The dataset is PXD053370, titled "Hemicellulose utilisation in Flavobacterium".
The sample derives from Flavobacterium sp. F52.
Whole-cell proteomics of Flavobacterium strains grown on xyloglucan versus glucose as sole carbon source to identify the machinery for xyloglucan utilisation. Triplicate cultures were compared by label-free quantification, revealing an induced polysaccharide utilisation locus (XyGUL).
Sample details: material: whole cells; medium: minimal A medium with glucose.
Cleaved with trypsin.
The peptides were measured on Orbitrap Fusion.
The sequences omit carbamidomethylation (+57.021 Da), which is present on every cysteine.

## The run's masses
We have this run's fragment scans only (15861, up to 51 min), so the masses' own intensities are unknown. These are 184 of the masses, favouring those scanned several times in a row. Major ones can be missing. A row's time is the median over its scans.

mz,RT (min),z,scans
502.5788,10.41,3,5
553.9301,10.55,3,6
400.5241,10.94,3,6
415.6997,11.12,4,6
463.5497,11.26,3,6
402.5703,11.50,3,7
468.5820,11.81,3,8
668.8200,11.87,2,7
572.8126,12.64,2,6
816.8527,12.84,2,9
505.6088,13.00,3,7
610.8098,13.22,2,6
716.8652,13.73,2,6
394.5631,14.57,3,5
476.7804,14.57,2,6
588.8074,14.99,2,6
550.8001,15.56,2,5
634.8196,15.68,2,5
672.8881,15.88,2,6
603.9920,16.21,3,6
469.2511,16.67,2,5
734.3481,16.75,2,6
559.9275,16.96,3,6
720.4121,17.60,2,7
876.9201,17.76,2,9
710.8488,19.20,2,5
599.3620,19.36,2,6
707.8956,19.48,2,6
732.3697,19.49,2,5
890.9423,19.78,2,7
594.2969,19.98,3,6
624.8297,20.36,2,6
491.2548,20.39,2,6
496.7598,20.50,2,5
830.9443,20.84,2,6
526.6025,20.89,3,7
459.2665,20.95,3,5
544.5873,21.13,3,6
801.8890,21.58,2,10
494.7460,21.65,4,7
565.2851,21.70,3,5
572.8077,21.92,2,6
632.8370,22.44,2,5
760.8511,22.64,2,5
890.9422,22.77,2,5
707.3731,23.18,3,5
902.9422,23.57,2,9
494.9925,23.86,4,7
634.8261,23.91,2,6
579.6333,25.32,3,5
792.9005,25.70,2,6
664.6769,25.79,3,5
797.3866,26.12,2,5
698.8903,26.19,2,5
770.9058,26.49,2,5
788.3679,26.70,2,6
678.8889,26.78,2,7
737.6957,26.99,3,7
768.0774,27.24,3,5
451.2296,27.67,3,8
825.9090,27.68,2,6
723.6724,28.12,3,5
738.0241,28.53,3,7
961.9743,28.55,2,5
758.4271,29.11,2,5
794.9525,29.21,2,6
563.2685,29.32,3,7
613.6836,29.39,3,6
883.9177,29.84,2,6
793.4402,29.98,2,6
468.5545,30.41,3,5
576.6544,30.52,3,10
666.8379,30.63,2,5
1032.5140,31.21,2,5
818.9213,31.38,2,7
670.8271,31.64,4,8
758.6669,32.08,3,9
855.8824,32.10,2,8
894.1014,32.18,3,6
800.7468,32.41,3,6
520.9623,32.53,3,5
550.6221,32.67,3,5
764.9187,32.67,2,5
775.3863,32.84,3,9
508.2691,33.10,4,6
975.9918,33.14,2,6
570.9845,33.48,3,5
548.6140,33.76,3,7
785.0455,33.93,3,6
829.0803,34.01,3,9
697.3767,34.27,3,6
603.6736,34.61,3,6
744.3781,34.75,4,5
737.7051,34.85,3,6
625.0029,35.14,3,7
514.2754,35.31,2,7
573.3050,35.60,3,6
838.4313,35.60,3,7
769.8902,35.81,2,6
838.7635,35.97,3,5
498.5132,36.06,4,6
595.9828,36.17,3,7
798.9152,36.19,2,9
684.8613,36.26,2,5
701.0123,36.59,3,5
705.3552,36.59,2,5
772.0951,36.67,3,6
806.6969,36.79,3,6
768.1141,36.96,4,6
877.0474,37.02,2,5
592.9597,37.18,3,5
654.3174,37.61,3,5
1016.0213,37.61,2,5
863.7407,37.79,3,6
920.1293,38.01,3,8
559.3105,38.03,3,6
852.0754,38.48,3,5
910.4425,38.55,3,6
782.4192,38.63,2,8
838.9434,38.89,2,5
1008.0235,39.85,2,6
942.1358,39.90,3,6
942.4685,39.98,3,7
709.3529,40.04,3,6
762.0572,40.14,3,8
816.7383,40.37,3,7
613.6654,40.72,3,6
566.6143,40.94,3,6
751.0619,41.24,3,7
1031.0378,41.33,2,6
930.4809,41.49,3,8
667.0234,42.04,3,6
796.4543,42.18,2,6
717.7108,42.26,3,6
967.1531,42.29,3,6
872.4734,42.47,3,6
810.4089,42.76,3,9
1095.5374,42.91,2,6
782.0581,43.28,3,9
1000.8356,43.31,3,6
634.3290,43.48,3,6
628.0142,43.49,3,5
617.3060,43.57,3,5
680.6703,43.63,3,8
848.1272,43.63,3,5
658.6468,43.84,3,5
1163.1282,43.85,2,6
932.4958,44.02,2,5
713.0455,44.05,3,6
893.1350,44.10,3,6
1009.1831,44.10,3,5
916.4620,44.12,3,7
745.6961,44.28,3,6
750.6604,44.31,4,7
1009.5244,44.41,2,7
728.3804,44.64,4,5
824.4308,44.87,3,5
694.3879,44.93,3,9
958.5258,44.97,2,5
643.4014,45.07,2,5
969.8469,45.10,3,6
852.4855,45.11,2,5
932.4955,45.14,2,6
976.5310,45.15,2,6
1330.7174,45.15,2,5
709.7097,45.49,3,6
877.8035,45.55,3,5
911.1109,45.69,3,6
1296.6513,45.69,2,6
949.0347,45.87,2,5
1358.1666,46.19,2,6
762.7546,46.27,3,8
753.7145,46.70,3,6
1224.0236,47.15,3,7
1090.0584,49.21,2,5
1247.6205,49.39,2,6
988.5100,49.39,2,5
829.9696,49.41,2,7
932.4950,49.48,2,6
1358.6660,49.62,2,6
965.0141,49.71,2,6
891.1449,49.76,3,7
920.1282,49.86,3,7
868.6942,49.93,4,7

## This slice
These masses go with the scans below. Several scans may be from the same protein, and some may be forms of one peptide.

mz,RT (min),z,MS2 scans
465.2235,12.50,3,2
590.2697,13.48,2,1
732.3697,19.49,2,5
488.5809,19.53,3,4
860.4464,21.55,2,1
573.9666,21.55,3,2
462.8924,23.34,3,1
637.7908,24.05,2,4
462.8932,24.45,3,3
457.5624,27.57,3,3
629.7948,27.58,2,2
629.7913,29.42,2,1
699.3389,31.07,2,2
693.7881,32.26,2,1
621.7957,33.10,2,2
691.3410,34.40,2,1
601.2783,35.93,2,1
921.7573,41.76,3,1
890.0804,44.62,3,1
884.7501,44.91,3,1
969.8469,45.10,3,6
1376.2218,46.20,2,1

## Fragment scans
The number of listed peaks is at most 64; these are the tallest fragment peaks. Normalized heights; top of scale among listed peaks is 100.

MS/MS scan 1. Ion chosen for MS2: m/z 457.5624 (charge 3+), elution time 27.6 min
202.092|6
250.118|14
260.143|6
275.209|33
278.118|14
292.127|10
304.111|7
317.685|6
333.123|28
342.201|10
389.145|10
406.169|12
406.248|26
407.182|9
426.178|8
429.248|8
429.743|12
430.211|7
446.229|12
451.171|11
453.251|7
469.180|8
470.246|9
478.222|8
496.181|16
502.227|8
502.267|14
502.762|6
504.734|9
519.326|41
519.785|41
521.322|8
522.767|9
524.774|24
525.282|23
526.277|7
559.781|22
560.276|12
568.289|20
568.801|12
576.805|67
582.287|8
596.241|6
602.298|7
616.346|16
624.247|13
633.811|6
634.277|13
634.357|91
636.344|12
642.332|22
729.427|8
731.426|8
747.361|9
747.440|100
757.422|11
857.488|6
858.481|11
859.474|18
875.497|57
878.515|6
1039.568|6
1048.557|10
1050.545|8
ID: SMNYQLDLMKK - confident, 99%
Peaks accounted for: y2 = 275.209, y3 = 406.248, y4 = 519.326, y5 = 634.357, y5(2+) = 317.685, y6 = 747.440, y7 = 875.497, y8(2+) = 519.785, y9(2+) = 576.805, y10(2+) = 642.332, b3 = 333.123, b4 = 496.181, b5 = 624.247, y5-H2O = 616.346, y6-H2O = 729.427, y7-H2O = 857.488, y7-NH3 = 858.481, y7-H2O(2+) = 429.248, y7-NH3(2+) = 429.743, y9-NH3(2+) = 568.289, y10-NH3(2+) = 633.811, internal MK = 260.143, internal YQ = 292.127, internal LDL = 342.201, internal NYQ = 406.169

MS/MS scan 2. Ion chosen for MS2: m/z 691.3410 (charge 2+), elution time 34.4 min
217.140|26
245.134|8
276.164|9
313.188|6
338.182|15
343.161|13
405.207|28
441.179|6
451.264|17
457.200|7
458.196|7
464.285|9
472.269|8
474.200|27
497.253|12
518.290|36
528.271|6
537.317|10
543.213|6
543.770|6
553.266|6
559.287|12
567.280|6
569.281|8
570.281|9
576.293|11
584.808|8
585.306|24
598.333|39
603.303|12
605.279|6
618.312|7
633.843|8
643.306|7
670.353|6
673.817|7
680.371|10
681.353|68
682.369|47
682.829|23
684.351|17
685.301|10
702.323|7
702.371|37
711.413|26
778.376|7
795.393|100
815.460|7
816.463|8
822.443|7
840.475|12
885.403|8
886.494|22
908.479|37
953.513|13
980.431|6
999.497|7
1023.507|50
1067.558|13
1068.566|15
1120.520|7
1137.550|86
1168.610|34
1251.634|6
ID: MLNDLNYLETR - confident, 99%
Peaks accounted for: y2 = 276.164, y3 = 405.207, y4 = 518.290, y5 = 681.353, y6 = 795.393, y7 = 908.479, y8 = 1023.507, y9 = 1137.550, y9(2+) = 569.281, b2 = 245.134, b4 = 474.200, y6-NH3 = 778.376, y9-NH3 = 1120.520, prec-NH3(2+) = 682.829, internal LND = 343.161, internal NDLN = 457.200
Probably co-isolated: VITNNQLFIYR/2 at m/z 690.88, with y2 = 338.182, y3 = 451.264, y4 = 598.333, b6 = 670.353, y5 = 711.413, y7 = 953.513, y8 = 1067.558, y9 = 1168.610

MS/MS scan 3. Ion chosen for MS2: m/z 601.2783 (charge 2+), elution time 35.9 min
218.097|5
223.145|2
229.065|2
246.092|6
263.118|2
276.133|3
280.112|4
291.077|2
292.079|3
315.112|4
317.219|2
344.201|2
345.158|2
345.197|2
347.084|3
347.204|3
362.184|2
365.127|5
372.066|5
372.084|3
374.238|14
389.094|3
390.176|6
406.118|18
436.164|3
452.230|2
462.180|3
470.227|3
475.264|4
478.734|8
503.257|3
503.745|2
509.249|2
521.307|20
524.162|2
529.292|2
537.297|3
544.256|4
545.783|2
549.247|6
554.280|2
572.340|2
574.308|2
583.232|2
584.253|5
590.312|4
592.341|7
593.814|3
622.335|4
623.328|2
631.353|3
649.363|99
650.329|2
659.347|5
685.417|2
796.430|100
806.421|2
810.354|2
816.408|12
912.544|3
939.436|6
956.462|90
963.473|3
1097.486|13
ID: NMCFGAFGGIK - confident, 99%
Peaks accounted for: y3 = 317.219, y4 = 374.238, y5 = 521.307, y6 = 592.341, y7 = 649.363, y8 = 796.430, y9 = 956.462, y9(2+) = 478.734, y10(2+) = 544.256, b2 = 246.092, b3 = 406.118, y9-NH3 = 939.436, y9-NH3(2+) = 470.227, b2-NH3 = 229.065, b3-NH3 = 389.094, a2 = 218.097, internal FGA = 276.133, internal MC = 292.079, internal CFG = 365.127, internal CFGA = 436.164

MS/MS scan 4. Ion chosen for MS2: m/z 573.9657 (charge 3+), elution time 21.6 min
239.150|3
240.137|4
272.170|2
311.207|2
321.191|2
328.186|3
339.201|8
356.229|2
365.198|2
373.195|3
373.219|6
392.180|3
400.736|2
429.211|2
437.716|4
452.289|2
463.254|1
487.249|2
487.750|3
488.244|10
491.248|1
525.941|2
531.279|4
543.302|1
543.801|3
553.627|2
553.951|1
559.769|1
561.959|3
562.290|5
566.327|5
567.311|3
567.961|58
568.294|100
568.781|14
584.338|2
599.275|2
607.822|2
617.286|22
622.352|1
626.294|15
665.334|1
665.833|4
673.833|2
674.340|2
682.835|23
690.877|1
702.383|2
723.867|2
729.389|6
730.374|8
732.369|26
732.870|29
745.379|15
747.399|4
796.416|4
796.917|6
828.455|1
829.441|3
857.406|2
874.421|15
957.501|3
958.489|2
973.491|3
ID: QKVLDYIEKEDSPR - confident, 98%
Peaks accounted for: y2 = 272.170, y8 = 973.491, y8(2+) = 487.249, y9(2+) = 568.781, y10(2+) = 626.294, y11(2+) = 682.835, y12(2+) = 732.369, y13(2+) = 796.416, y13(3+) = 531.279, b3 = 356.229, b5 = 584.338, b6 = 747.399, y9-H2O(2+) = 559.769, y10-H2O(2+) = 617.286, y11-H2O(2+) = 673.833, b2-H2O = 239.150, b2-NH3 = 240.137, b3-NH3 = 339.201, b4-NH3 = 452.289, b5-H2O = 566.327, b5-NH3 = 567.311, b6-H2O = 729.389, b6-NH3 = 730.374, b6-H2O(2+) = 365.198, prec-H2O(3+) = 567.961, prec-NH3(3+) = 568.294, internal VLD = 328.186, internal LDY = 392.180, internal VLDY = 491.248, y11-H2O(2+) iso1 = 674.340, y12(2+) iso1 = 732.870, y13(2+) iso1 = 796.917

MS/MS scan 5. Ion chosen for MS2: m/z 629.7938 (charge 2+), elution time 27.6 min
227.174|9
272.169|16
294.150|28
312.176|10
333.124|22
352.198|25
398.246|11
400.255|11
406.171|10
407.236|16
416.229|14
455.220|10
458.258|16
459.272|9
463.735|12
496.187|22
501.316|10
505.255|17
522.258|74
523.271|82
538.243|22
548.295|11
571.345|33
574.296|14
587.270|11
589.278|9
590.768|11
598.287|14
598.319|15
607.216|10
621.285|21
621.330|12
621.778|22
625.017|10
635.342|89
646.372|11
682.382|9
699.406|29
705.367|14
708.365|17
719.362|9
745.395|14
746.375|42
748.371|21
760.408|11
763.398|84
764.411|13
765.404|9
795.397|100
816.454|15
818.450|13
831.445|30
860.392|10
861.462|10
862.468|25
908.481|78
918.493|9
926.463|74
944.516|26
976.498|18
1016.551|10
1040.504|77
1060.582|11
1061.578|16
Compared with scan 1, this peptide measures about 112.09 Da lighter. The peaks in common include that scan's b3 and b4. Moved by the same mass: scan 1's y3 to 294.150 (y2 here), y4 to 407.236 (y3 here), y5 to 522.258 (y4 here), y6 to 635.342 (y5 here), y7 to 763.398 (y6 here).
ID: SMNYQLDLM(+15.99)K - confident, 99%
Peaks accounted for: y2 = 294.150, y3 = 407.236, y4 = 522.258, y5 = 635.342, y6 = 763.398, y7 = 926.463, y7(2+) = 463.735, y8 = 1040.504, b3 = 333.124, b4 = 496.187, y4-CH4SO = 458.258, y5-CH4SO = 571.345, y6-CH4SO = 699.406, y6-H2O = 745.395, y6-NH3 = 746.375, y7-CH4SO = 862.468, y7-NH3(2+) = 455.220, b5-NH3 = 607.216, prec-NH3(2+) = 621.285, internal NYQ = 406.171

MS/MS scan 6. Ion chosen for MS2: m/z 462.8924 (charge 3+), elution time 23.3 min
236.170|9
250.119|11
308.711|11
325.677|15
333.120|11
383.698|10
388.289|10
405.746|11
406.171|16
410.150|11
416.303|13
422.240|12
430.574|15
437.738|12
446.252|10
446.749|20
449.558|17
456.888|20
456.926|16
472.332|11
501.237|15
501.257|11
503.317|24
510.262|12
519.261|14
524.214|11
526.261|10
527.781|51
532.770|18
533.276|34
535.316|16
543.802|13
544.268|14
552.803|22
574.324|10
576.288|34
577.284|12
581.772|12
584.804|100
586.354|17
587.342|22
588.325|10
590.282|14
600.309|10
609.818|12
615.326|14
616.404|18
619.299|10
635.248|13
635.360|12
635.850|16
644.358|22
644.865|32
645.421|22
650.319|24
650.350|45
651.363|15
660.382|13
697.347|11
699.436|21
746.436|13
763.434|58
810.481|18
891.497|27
Against scan 1, the neutral mass is about 15.99 Da heavier. Recurring here: that scan's b3. Moved by the same mass, divided by the ion's charge: that scan's y3 to 422.240, y4 to 535.316, y5 to 650.350, y5(2+) to 325.677, y6 to 763.434.
ID: SMNYQLDLM(+15.99)KK - probable, 90%
Peaks accounted for: y3 = 422.240, y4 = 535.316, y5 = 650.350, y5(2+) = 325.677, y6 = 763.434, y7 = 891.497, y7(2+) = 446.252, y8(2+) = 527.781, y9(2+) = 584.804, y10(2+) = 650.319, b3 = 333.120, y5-CH4SO = 586.354, y6-CH4SO = 699.436, y7-NH3(2+) = 437.738, y8-NH3(2+) = 519.261, y9-CH4SO(2+) = 552.803, y9-NH3(2+) = 576.288, prec-H2O(3+) = 456.888, internal NYQ = 406.171

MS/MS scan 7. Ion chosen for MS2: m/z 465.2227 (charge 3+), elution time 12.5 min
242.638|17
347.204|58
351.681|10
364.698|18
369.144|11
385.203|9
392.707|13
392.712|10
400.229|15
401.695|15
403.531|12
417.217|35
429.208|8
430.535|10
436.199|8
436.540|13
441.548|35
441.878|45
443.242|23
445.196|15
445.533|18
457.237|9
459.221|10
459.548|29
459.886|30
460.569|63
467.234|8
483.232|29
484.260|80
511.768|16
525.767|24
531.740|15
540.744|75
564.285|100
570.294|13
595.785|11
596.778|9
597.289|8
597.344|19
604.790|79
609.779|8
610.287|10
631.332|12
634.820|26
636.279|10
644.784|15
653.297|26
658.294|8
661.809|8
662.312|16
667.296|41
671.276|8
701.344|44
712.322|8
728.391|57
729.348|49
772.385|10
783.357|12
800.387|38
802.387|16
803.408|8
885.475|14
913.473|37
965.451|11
ID: ANKDYTHFNQR - confident, 99%
Peaks accounted for: y3 = 417.217, y4 = 564.285, y5 = 701.344, y6 = 802.387, y6(2+) = 401.695, y7 = 965.451, y7(2+) = 483.232, y8(2+) = 540.744, y9(2+) = 604.790, y9(3+) = 403.531, y10(2+) = 661.809, b4 = 429.208, y8-H2O(2+) = 531.740, y9-H2O(2+) = 595.785, y10-NH3(2+) = 653.297, prec-H2O(3+) = 459.221, prec-NH3(3+) = 459.548, prec-NH3(3+) iso1 = 459.886

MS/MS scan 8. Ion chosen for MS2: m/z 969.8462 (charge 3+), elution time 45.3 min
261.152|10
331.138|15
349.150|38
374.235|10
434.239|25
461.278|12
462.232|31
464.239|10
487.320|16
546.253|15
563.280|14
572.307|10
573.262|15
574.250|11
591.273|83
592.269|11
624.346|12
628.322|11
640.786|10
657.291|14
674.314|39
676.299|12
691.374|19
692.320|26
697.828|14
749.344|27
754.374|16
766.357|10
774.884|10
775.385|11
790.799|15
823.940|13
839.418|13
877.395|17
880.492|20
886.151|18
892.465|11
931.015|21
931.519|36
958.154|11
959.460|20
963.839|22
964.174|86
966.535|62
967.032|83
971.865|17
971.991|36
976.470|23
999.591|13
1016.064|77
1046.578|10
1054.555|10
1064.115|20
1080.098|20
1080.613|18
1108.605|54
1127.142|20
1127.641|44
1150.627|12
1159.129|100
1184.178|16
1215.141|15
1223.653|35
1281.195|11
ID: FSNLETGQVATIDATISLELITEASKR - confident, 99%
Peaks accounted for: y4 = 461.278, y6 = 691.374, y9 = 1046.578, y15(2+) = 823.940, y16(2+) = 880.492, y17(2+) = 931.015, y18(2+) = 966.535, y19(2+) = 1016.064, y20(2+) = 1080.098, y21(2+) = 1108.605, y22(2+) = 1159.129, y23(2+) = 1223.653, b3 = 349.150, b4 = 462.232, b5 = 591.273, b6 = 692.320, b7 = 749.344, b8 = 877.395, b9 = 976.470, y5-H2O = 572.307, y22-NH3(2+) = 1150.627, y23-NH3(2+) = 1215.141, b3-H2O = 331.138, b5-H2O = 573.262, b5-NH3 = 574.250, b6-H2O = 674.314, a4 = 434.239, a5 = 563.280, prec-H2O(3+) = 963.839, prec-NH3(3+) = 964.174, y17(2+) iso1 = 931.519, y18(2+) iso1 = 967.032

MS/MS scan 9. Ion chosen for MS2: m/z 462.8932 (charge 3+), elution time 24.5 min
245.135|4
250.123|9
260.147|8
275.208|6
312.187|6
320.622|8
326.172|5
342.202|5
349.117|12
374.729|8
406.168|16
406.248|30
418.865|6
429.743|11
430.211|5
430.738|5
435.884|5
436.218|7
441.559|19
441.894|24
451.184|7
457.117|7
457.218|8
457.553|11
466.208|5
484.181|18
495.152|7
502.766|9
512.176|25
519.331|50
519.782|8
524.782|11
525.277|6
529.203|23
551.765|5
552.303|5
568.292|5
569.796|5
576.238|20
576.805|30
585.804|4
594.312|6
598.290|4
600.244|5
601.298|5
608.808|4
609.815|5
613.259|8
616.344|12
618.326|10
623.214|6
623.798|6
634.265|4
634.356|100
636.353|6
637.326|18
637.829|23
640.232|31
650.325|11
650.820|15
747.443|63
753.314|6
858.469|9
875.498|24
Against scan 1, the neutral mass is about 15.99 Da heavier. Shared peaks include that scan's y2, y3, y4, y5, y6, y7, y8(2+) and y9(2+). Moved by the same mass, divided by the ion's charge: scan 1's b3 to 349.117, b4 to 512.176, b5 to 640.232, y10(2+) to 650.325.
ID: SM(+15.99)NYQLDLMKK - confident, 99%
Peaks accounted for: y2 = 275.208, y3 = 406.248, y4 = 519.331, y5 = 634.356, y6 = 747.443, y7 = 875.498, y8(2+) = 519.782, y9(2+) = 576.805, y10(2+) = 650.325, b3 = 349.117, b4 = 512.176, b5 = 640.232, b6 = 753.314, y5-H2O = 616.344, y7-NH3 = 858.469, y7-NH3(2+) = 429.743, y9-NH3(2+) = 568.292, y10-CH4SO(2+) = 618.326, b4-NH3 = 495.152, b5-CH4SO = 576.238, b5-NH3 = 623.214, a4 = 484.181, prec-CH4SO(3+) = 441.559, prec-NH3(3+) = 457.218, internal LDL = 342.202, internal NYQ = 406.168, prec-CH4SO(3+) iso1 = 441.894, prec-NH3(3+) iso1 = 457.553

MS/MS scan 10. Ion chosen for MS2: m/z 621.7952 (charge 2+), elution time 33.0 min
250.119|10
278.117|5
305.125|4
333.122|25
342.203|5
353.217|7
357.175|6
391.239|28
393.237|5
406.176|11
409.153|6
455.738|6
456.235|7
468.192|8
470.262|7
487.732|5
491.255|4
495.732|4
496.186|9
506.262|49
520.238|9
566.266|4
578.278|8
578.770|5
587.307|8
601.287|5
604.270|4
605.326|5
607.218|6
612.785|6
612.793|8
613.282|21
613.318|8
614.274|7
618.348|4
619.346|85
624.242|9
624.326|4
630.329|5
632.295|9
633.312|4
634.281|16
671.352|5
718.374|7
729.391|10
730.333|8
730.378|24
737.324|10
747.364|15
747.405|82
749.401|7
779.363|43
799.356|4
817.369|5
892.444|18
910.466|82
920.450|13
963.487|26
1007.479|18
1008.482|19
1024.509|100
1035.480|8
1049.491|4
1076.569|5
Compared with scan 5, the neutral mass is about 16.00 Da lighter. Shared peaks include scan 5's b3 and b4. Moved by the same mass: scan 5's y3 to 391.239, y4 to 506.262, y5 to 619.346, y6 to 747.405, y7 to 910.466.
ID: SMNYQLDLMK - confident, 99%
Peaks accounted for: y3 = 391.239, y4 = 506.262, y5 = 619.346, y6 = 747.405, y7 = 910.466, y7(2+) = 455.738, y8 = 1024.509, y9(2+) = 578.278, b3 = 333.122, b4 = 496.186, b5 = 624.242, b6 = 737.324, y6-H2O = 729.391, y6-NH3 = 730.378, y8-NH3 = 1007.479, b5-NH3 = 607.218, a3 = 305.125, a4 = 468.192, prec-H2O(2+) = 612.793, prec-NH3(2+) = 613.282, internal LDL = 342.203, internal QLD = 357.175, internal MNY = 409.153, internal QLDL = 470.262, internal YQLD = 520.238, y8-NH3 iso1 = 1008.482

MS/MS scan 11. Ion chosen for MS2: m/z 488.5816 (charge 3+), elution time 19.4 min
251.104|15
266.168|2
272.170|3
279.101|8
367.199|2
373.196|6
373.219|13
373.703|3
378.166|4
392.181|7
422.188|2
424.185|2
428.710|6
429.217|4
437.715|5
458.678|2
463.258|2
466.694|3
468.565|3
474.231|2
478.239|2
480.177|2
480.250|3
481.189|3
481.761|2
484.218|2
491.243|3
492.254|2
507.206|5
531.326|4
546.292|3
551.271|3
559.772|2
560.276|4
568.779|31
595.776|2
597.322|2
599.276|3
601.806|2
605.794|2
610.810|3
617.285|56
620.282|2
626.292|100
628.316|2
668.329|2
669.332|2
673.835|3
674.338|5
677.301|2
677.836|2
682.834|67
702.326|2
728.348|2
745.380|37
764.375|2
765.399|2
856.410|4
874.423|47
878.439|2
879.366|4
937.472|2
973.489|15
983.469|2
Compared with scan 4, the neutral mass is about 256.15 Da lighter. The peaks in common include scan 4's y2, y8, y9(2+), y10(2+) and y11(2+). Moved by the same mass: that scan's b6 to 491.243 (b4 here).
ID: VLDYIEKEDSPR - confident, 99%
Peaks accounted for: y2 = 272.170, y4 = 474.231, y8 = 973.489, y9(2+) = 568.779, y10(2+) = 626.292, y11(2+) = 682.834, b4 = 491.243, y8-H2O(2+) = 478.239, y9-H2O(2+) = 559.772, y10-H2O(2+) = 617.285, y11-H2O(2+) = 673.835, internal LDY = 392.181

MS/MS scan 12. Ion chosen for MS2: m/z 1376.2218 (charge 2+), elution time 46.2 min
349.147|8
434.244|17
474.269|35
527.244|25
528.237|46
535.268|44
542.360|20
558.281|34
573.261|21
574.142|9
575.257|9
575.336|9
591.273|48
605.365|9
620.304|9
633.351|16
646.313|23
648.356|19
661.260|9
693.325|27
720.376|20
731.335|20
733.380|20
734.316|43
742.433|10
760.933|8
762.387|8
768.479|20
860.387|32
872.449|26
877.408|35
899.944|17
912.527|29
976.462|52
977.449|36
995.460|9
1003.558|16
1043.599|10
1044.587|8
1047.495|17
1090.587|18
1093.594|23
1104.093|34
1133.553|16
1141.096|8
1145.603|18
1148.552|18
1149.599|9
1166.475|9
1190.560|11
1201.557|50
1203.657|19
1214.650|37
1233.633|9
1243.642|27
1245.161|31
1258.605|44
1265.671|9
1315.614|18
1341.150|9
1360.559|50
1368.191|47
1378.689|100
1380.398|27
Compared with scan 8, this peptide measures about 156.09 Da lighter. The peaks in common include scan 8's b3, b5, b8 and b9. Shifted by that mass, divided by the ion's charge: scan 8's y23(2+) to 1145.603 (y22(2+) here).
ID: FSNLETGQVATIDATISLELITEASK - probable, 90%
Peaks accounted for: y5 = 535.268, y6 = 648.356, y9 = 1003.558, y10 = 1090.587, y11 = 1203.657, y22(2+) = 1145.603, b3 = 349.147, b5 = 591.273, b8 = 877.408, b9 = 976.462, b10 = 1047.495, b11 = 1148.552, b5-H2O = 573.261, b7-H2O = 731.335, b8-NH3 = 860.387, b12-H2O = 1243.642

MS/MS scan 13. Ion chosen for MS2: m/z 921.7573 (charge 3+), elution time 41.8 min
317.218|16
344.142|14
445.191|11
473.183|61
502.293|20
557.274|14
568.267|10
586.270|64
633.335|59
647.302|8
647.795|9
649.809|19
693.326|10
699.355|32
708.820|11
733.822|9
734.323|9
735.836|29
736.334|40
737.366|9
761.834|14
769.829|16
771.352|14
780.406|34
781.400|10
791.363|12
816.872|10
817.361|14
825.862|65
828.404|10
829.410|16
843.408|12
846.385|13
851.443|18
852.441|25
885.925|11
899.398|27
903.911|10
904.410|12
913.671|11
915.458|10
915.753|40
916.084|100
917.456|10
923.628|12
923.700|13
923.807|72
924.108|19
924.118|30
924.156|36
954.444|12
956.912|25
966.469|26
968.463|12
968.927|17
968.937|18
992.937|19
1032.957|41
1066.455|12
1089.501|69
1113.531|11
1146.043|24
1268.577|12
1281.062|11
ID: not identified

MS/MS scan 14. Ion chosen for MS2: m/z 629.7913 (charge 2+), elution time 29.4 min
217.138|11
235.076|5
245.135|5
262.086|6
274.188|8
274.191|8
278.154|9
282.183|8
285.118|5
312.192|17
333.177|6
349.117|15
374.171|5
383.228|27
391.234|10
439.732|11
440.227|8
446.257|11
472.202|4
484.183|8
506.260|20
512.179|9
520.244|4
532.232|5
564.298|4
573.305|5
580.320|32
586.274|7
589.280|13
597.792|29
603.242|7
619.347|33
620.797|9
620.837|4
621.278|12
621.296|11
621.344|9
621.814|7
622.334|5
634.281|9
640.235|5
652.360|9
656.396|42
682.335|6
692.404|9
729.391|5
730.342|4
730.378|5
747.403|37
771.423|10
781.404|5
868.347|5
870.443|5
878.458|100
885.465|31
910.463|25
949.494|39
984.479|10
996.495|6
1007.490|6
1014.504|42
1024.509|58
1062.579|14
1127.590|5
Relative to scan 10, this peptide measures about 15.99 Da heavier. The peaks in common include that scan's y3, y4, y5, y6, y7 and y8. Moved by the same mass, divided by the ion's charge: that scan's b3 to 349.117, b4 to 512.179, b5 to 640.235, y9(2+) to 586.274.
ID: SM(+15.99)NYQLDLMK - confident, 99%
Peaks accounted for: y2 = 278.154, y3 = 391.234, y4 = 506.260, y5 = 619.347, y6 = 747.403, y7 = 910.463, y8 = 1024.509, y9(2+) = 586.274, b2 = 235.076, b3 = 349.117, b4 = 512.179, b5 = 640.235, b7 = 868.347, y6-H2O = 729.391, y6-NH3 = 730.378, y8-NH3 = 1007.490, b3-CH4SO = 285.118, a4 = 484.183, prec-CH4SO(2+) = 597.792, prec-NH3(2+) = 621.278

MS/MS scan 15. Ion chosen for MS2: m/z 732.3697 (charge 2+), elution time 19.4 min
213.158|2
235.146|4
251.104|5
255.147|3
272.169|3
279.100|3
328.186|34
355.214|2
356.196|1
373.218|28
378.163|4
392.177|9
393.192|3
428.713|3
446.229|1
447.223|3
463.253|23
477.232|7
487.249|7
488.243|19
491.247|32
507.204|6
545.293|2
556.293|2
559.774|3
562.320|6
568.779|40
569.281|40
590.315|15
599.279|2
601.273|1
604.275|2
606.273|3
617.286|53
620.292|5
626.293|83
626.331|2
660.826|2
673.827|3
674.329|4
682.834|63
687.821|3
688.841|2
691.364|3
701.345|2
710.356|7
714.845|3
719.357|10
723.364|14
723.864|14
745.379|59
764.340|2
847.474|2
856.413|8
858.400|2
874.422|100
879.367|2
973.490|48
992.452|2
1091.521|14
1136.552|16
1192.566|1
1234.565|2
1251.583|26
Same neutral mass as scan 11, at another charge and at about the same time. Recurring here: scan 11's b4, y2, y8, y9(2+), y10(2+) and y11(2+).
ID: VLDYIEKEDSPR - probable, 85%
Peaks accounted for: y2 = 272.169, y8 = 973.490, y8(2+) = 487.249, y9 = 1136.552, y9(2+) = 568.779, y10 = 1251.583, y10(2+) = 626.293, y11(2+) = 682.834, b2 = 213.158, b3 = 328.186, b4 = 491.247, b10 = 1192.566, y2-NH3 = 255.147, y9-H2O(2+) = 559.774, y10-H2O(2+) = 617.286, y11-H2O(2+) = 673.827, a4 = 463.253, prec-H2O(2+) = 723.364, internal LDY = 392.177, y9(2+) iso1 = 569.281, y11-H2O(2+) iso1 = 674.329, prec-H2O(2+) iso1 = 723.864

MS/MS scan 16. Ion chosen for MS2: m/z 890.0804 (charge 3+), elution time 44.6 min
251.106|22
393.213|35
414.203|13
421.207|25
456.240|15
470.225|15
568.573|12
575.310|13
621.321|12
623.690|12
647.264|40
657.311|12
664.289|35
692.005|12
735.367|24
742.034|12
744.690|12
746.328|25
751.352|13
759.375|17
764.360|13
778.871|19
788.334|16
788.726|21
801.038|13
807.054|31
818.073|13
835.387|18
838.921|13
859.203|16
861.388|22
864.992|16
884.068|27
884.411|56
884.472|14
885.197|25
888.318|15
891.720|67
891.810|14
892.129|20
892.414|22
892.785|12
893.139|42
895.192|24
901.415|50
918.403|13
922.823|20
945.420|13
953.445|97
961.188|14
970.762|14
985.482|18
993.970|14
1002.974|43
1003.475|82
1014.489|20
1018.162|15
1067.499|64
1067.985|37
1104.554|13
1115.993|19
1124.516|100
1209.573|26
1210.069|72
ID: SYGLNEVADYWEQVIIM(+15.99)NDHQK - probable, 90%
Peaks accounted for: y6 = 788.334, y7 = 901.415, y8 = 1014.489, y10(2+) = 621.321, y12(2+) = 778.871, y15(2+) = 953.445, y16(2+) = 1002.974, y17(2+) = 1067.499, y18(2+) = 1124.516, y20(2+) = 1209.573, b2 = 251.106, b4 = 421.207, b6 = 664.289, y16-H2O(2+) = 993.970, y18-NH3(2+) = 1115.993, b6-NH3 = 647.264, b7-NH3 = 746.328, a4 = 393.213, prec-H2O(3+) = 884.068, prec-NH3(3+) = 884.411, internal LNEV = 456.240, y16(2+) iso1 = 1003.475, y20(2+) iso1 = 1210.069

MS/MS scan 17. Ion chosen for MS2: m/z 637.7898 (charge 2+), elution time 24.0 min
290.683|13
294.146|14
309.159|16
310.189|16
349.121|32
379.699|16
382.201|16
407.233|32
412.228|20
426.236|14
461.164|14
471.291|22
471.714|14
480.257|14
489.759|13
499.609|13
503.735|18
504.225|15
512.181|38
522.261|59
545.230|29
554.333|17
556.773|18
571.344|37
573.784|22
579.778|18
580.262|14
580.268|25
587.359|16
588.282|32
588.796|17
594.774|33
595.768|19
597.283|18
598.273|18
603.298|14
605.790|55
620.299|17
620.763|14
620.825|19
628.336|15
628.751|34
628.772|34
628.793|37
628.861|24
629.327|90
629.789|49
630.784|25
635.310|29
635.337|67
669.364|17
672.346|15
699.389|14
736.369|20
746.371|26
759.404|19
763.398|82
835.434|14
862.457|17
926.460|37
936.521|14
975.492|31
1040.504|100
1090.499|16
Compared with scan 5, the neutral mass is about 15.99 Da heavier. Shared peaks include that scan's y2, y3, y4, y5, y6, y7 and y8. Shifted by that mass: scan 5's b3 to 349.121, b4 to 512.181.
ID: SM(+15.99)NYQLDLM(+15.99)K - confident, 99%
Peaks accounted for: y2 = 294.146, y3 = 407.233, y4 = 522.261, y5 = 635.337, y6 = 763.398, y6(2+) = 382.201, y7 = 926.460, y8 = 1040.504, b3 = 349.121, b4 = 512.181, y5-CH4SO = 571.344, y6-NH3 = 746.371, prec-CH4SO(2+) = 605.790, prec-H2O(2+) = 628.793

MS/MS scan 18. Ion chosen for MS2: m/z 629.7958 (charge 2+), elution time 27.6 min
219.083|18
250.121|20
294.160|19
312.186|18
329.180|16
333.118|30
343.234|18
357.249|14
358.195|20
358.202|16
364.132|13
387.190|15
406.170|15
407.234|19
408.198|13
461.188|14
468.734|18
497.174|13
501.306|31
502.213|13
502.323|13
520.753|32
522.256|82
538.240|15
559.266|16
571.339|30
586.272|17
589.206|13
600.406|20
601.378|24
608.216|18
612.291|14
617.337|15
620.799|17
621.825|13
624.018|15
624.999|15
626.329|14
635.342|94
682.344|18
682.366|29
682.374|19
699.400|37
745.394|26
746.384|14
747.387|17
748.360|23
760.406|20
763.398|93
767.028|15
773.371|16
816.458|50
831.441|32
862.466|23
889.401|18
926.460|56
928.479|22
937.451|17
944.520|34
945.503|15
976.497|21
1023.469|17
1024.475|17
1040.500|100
Same precursor as scan 5 and at about the same time. The peaks in common include that scan's b3, y3, y4, y5, y6, y7 and y8.
ID: SMNYQLDLM(+15.99)K - probable, 90%
Peaks accounted for: y3 = 407.234, y4 = 522.256, y5 = 635.342, y6 = 763.398, y7 = 926.460, y8 = 1040.500, y8(2+) = 520.753, y9(2+) = 586.272, b2 = 219.083, b3 = 333.118, y3-CH4SO = 343.234, y5-CH4SO = 571.339, y5-H2O = 617.337, y6-CH4SO = 699.400, y6-H2O = 745.394, y6-NH3 = 746.384, y7-CH4SO = 862.466, y8-NH3 = 1023.469, prec-H2O(2+) = 620.799, internal NYQ = 406.170, y8-NH3 iso1 = 1024.475

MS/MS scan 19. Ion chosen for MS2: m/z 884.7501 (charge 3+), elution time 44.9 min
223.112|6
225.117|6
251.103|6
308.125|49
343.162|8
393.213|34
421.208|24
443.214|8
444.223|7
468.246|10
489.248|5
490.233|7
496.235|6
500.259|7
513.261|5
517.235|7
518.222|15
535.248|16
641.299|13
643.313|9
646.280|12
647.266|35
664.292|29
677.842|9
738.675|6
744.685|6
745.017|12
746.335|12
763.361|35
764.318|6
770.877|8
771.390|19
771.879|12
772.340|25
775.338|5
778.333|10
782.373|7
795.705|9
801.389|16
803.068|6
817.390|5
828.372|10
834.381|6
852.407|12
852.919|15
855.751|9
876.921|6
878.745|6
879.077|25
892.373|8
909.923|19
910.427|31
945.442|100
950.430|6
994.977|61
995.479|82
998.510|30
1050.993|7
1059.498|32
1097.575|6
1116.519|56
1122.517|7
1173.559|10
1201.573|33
Compared with scan 16, this peptide measures about 15.99 Da lighter. The peaks in common include that scan's b2, b4 and b6. Shifted by that mass, divided by the ion's charge: scan 16's y6 to 772.340, y8 to 998.510, y12(2+) to 770.877, y15(2+) to 945.442, y16(2+) to 994.977.
ID: SYGLNEVADYWEQVIIMNDHQK - confident, 99%
Peaks accounted for: y5 = 641.299, y6 = 772.340, y7(2+) = 443.214, y8 = 998.510, y9 = 1097.575, y11(2+) = 677.842, y12(2+) = 770.877, y13(2+) = 852.407, y14(2+) = 909.923, y15(2+) = 945.442, y16(2+) = 994.977, y17(2+) = 1059.498, y18(2+) = 1116.519, y19(3+) = 782.373, y20(2+) = 1201.573, y20(3+) = 801.389, b2 = 251.103, b3 = 308.125, b4 = 421.208, b5 = 535.248, b6 = 664.292, b7 = 763.361, y17-NH3(2+) = 1050.993, b5-H2O = 517.235, b5-NH3 = 518.222, b6-H2O = 646.280, b6-NH3 = 647.266, b7-NH3 = 746.335, a4 = 393.213, prec-H2O(3+) = 878.745, prec-NH3(3+) = 879.077, internal NEV = 343.162, y14(2+) iso1 = 910.427, y16(2+) iso1 = 995.479

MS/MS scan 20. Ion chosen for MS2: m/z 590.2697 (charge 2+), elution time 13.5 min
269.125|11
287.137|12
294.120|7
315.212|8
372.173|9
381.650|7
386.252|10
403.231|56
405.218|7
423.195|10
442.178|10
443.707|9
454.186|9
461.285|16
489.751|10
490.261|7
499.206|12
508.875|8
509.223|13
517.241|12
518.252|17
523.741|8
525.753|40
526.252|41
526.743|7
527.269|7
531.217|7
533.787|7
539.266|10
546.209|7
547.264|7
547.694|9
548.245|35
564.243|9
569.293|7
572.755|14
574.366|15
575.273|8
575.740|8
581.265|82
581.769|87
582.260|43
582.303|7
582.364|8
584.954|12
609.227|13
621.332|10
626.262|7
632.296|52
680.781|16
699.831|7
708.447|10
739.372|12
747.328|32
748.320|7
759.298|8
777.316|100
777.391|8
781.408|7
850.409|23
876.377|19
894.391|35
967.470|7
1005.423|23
ID: ERFDNDVER - confident, 99%
Peaks accounted for: y3 = 403.231, y4 = 518.252, y5 = 632.296, y6 = 747.328, y7 = 894.391, y8(2+) = 525.753, b4 = 548.245, b6 = 777.316, b7 = 876.377, b8 = 1005.423, y2-NH3 = 287.137, y8-NH3(2+) = 517.241, b2-NH3 = 269.125, b4-NH3 = 531.217, b6-H2O = 759.298, a3 = 405.218, prec-H2O(2+) = 581.265, prec-NH3(2+) = 581.769, y8(2+) iso1 = 526.252

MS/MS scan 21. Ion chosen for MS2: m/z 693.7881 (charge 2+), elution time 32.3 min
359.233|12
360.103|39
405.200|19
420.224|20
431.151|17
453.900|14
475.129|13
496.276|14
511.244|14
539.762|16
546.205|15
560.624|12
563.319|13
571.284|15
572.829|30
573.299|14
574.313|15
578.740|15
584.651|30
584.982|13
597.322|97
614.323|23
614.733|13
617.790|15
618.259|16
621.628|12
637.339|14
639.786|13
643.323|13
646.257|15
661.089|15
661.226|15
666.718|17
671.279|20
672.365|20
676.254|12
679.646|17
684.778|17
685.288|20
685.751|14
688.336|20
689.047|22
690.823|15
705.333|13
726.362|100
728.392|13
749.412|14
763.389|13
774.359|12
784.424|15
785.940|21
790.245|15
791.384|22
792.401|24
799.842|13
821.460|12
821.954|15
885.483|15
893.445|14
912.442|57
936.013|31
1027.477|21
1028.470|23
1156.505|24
ID: DDEDWETTFTK - confident, 99%
Peaks accounted for: y4 = 496.276, y5 = 597.322, y6 = 726.362, y7 = 912.442, y8 = 1027.477, y9 = 1156.505, b3 = 360.103, b4 = 475.129, b6 = 790.245, prec-H2O(2+) = 684.778, internal EDW = 431.151

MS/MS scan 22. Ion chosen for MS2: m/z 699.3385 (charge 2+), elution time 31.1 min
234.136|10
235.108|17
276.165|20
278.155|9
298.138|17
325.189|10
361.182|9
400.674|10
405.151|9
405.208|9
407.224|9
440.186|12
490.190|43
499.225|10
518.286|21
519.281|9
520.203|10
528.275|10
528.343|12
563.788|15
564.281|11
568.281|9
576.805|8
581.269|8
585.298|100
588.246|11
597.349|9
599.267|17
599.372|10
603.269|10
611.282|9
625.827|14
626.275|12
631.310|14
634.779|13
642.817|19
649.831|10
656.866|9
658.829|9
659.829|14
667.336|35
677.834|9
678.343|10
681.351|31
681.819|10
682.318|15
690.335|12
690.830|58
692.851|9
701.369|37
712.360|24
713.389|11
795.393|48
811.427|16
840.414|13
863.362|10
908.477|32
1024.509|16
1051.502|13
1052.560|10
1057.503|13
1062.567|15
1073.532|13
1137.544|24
Compared with scan 2, this peptide measures about 15.99 Da heavier. The peaks in common include scan 2's y2, y3, y4, y5, y6, y7 and y9. Shifted by that mass: that scan's b4 to 490.190.
ID: M(+15.99)LNDLNYLETR - confident, 99%
Peaks accounted for: y2 = 276.165, y3 = 405.208, y4 = 518.286, y5 = 681.351, y6 = 795.393, y7 = 908.477, y9 = 1137.544, y10(2+) = 625.827, b4 = 490.190, b5 = 603.269, b7-NH3 = 863.362, prec-CH4SO(2+) = 667.336, prec-H2O(2+) = 690.335, prec-NH3(2+) = 690.830

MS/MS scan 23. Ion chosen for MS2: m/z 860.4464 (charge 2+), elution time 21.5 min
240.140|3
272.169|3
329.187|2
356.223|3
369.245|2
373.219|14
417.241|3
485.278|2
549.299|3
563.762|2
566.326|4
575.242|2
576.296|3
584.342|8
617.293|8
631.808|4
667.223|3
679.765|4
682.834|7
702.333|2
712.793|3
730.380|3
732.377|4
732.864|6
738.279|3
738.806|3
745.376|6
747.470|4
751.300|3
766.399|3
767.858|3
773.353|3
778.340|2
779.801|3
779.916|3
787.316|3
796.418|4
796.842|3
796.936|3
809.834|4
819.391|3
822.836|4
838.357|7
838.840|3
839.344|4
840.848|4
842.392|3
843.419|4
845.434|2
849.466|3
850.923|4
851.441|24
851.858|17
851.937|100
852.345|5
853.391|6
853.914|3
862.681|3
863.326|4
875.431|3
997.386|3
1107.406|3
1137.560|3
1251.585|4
Same neutral mass as scan 4, at another charge and at about the same time. The peaks in common include scan 4's b3, b5, y2, y11(2+), y12(2+) and y13(2+).
ID: QKVLDYIEKEDSPR - probable, 90%
Peaks accounted for: y2 = 272.169, y10 = 1251.585, y11(2+) = 682.834, y12(2+) = 732.377, y13(2+) = 796.418, b3 = 356.223, b5 = 584.342, y7-H2O = 842.392, y10-H2O(2+) = 617.293, b5-H2O = 566.326, b6-NH3 = 730.380, prec-H2O(2+) = 851.441, prec-NH3(2+) = 851.937

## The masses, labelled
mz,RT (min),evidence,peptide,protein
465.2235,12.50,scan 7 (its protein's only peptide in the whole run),ANKDYTHFNQR,SGNH hydrolase-type esterase domain-containing protein (A0AAC9D0L6) (rests on one peptide)
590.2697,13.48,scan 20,ERFDNDVER,cmoA
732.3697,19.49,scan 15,VLDYIEKEDSPR,cmoA
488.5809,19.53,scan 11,VLDYIEKEDSPR,cmoA
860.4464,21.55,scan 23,QKVLDYIEKEDSPR,cmoA
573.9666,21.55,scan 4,QKVLDYIEKEDSPR,cmoA
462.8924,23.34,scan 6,SMNYQLDLM(+15.99)KK,cmoA
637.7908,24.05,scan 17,SM(+15.99)NYQLDLM(+15.99)K,cmoA
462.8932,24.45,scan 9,SM(+15.99)NYQLDLMKK,cmoA
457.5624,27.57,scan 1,SMNYQLDLMKK,cmoA
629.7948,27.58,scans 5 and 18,SMNYQLDLM(+15.99)K,cmoA
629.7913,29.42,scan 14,SM(+15.99)NYQLDLMK,cmoA
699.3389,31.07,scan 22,M(+15.99)LNDLNYLETR,tuaD
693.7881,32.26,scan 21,DDEDWETTFTK,a variant or close relative of cmoA
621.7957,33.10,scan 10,SMNYQLDLMK,cmoA
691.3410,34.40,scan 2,MLNDLNYLETR,tuaD
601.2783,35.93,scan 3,NMCFGAFGGIK,cmoA
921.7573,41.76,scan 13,unknown,-
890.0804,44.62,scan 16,SYGLNEVADYWEQVIIM(+15.99)NDHQK,tuaD
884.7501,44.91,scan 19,SYGLNEVADYWEQVIIMNDHQK,tuaD
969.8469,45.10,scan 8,FSNLETGQVATIDATISLELITEASKR,cmoA
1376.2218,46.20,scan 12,FSNLETGQVATIDATISLELITEASK,cmoA

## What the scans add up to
- Scans 1, 3, 4, 5, 6, 8, 9, 10, 11, 12, 14, 15, 17, 18, 20, 21 and 23: 9 peptides of tRNA (Cmo5U34)-methyltransferase (cmoA, A0AAC9D1T9, Flavobacterium anhuiense) or of its close relatives.
- Scans 2, 16, 19 and 22: 2 peptides of UDP-glucose 6-dehydrogenase (tuaD, A0AAC9GI78, Flavobacterium anhuiense). These scans cover residues 291-312 and 377-387 of its 463 residues.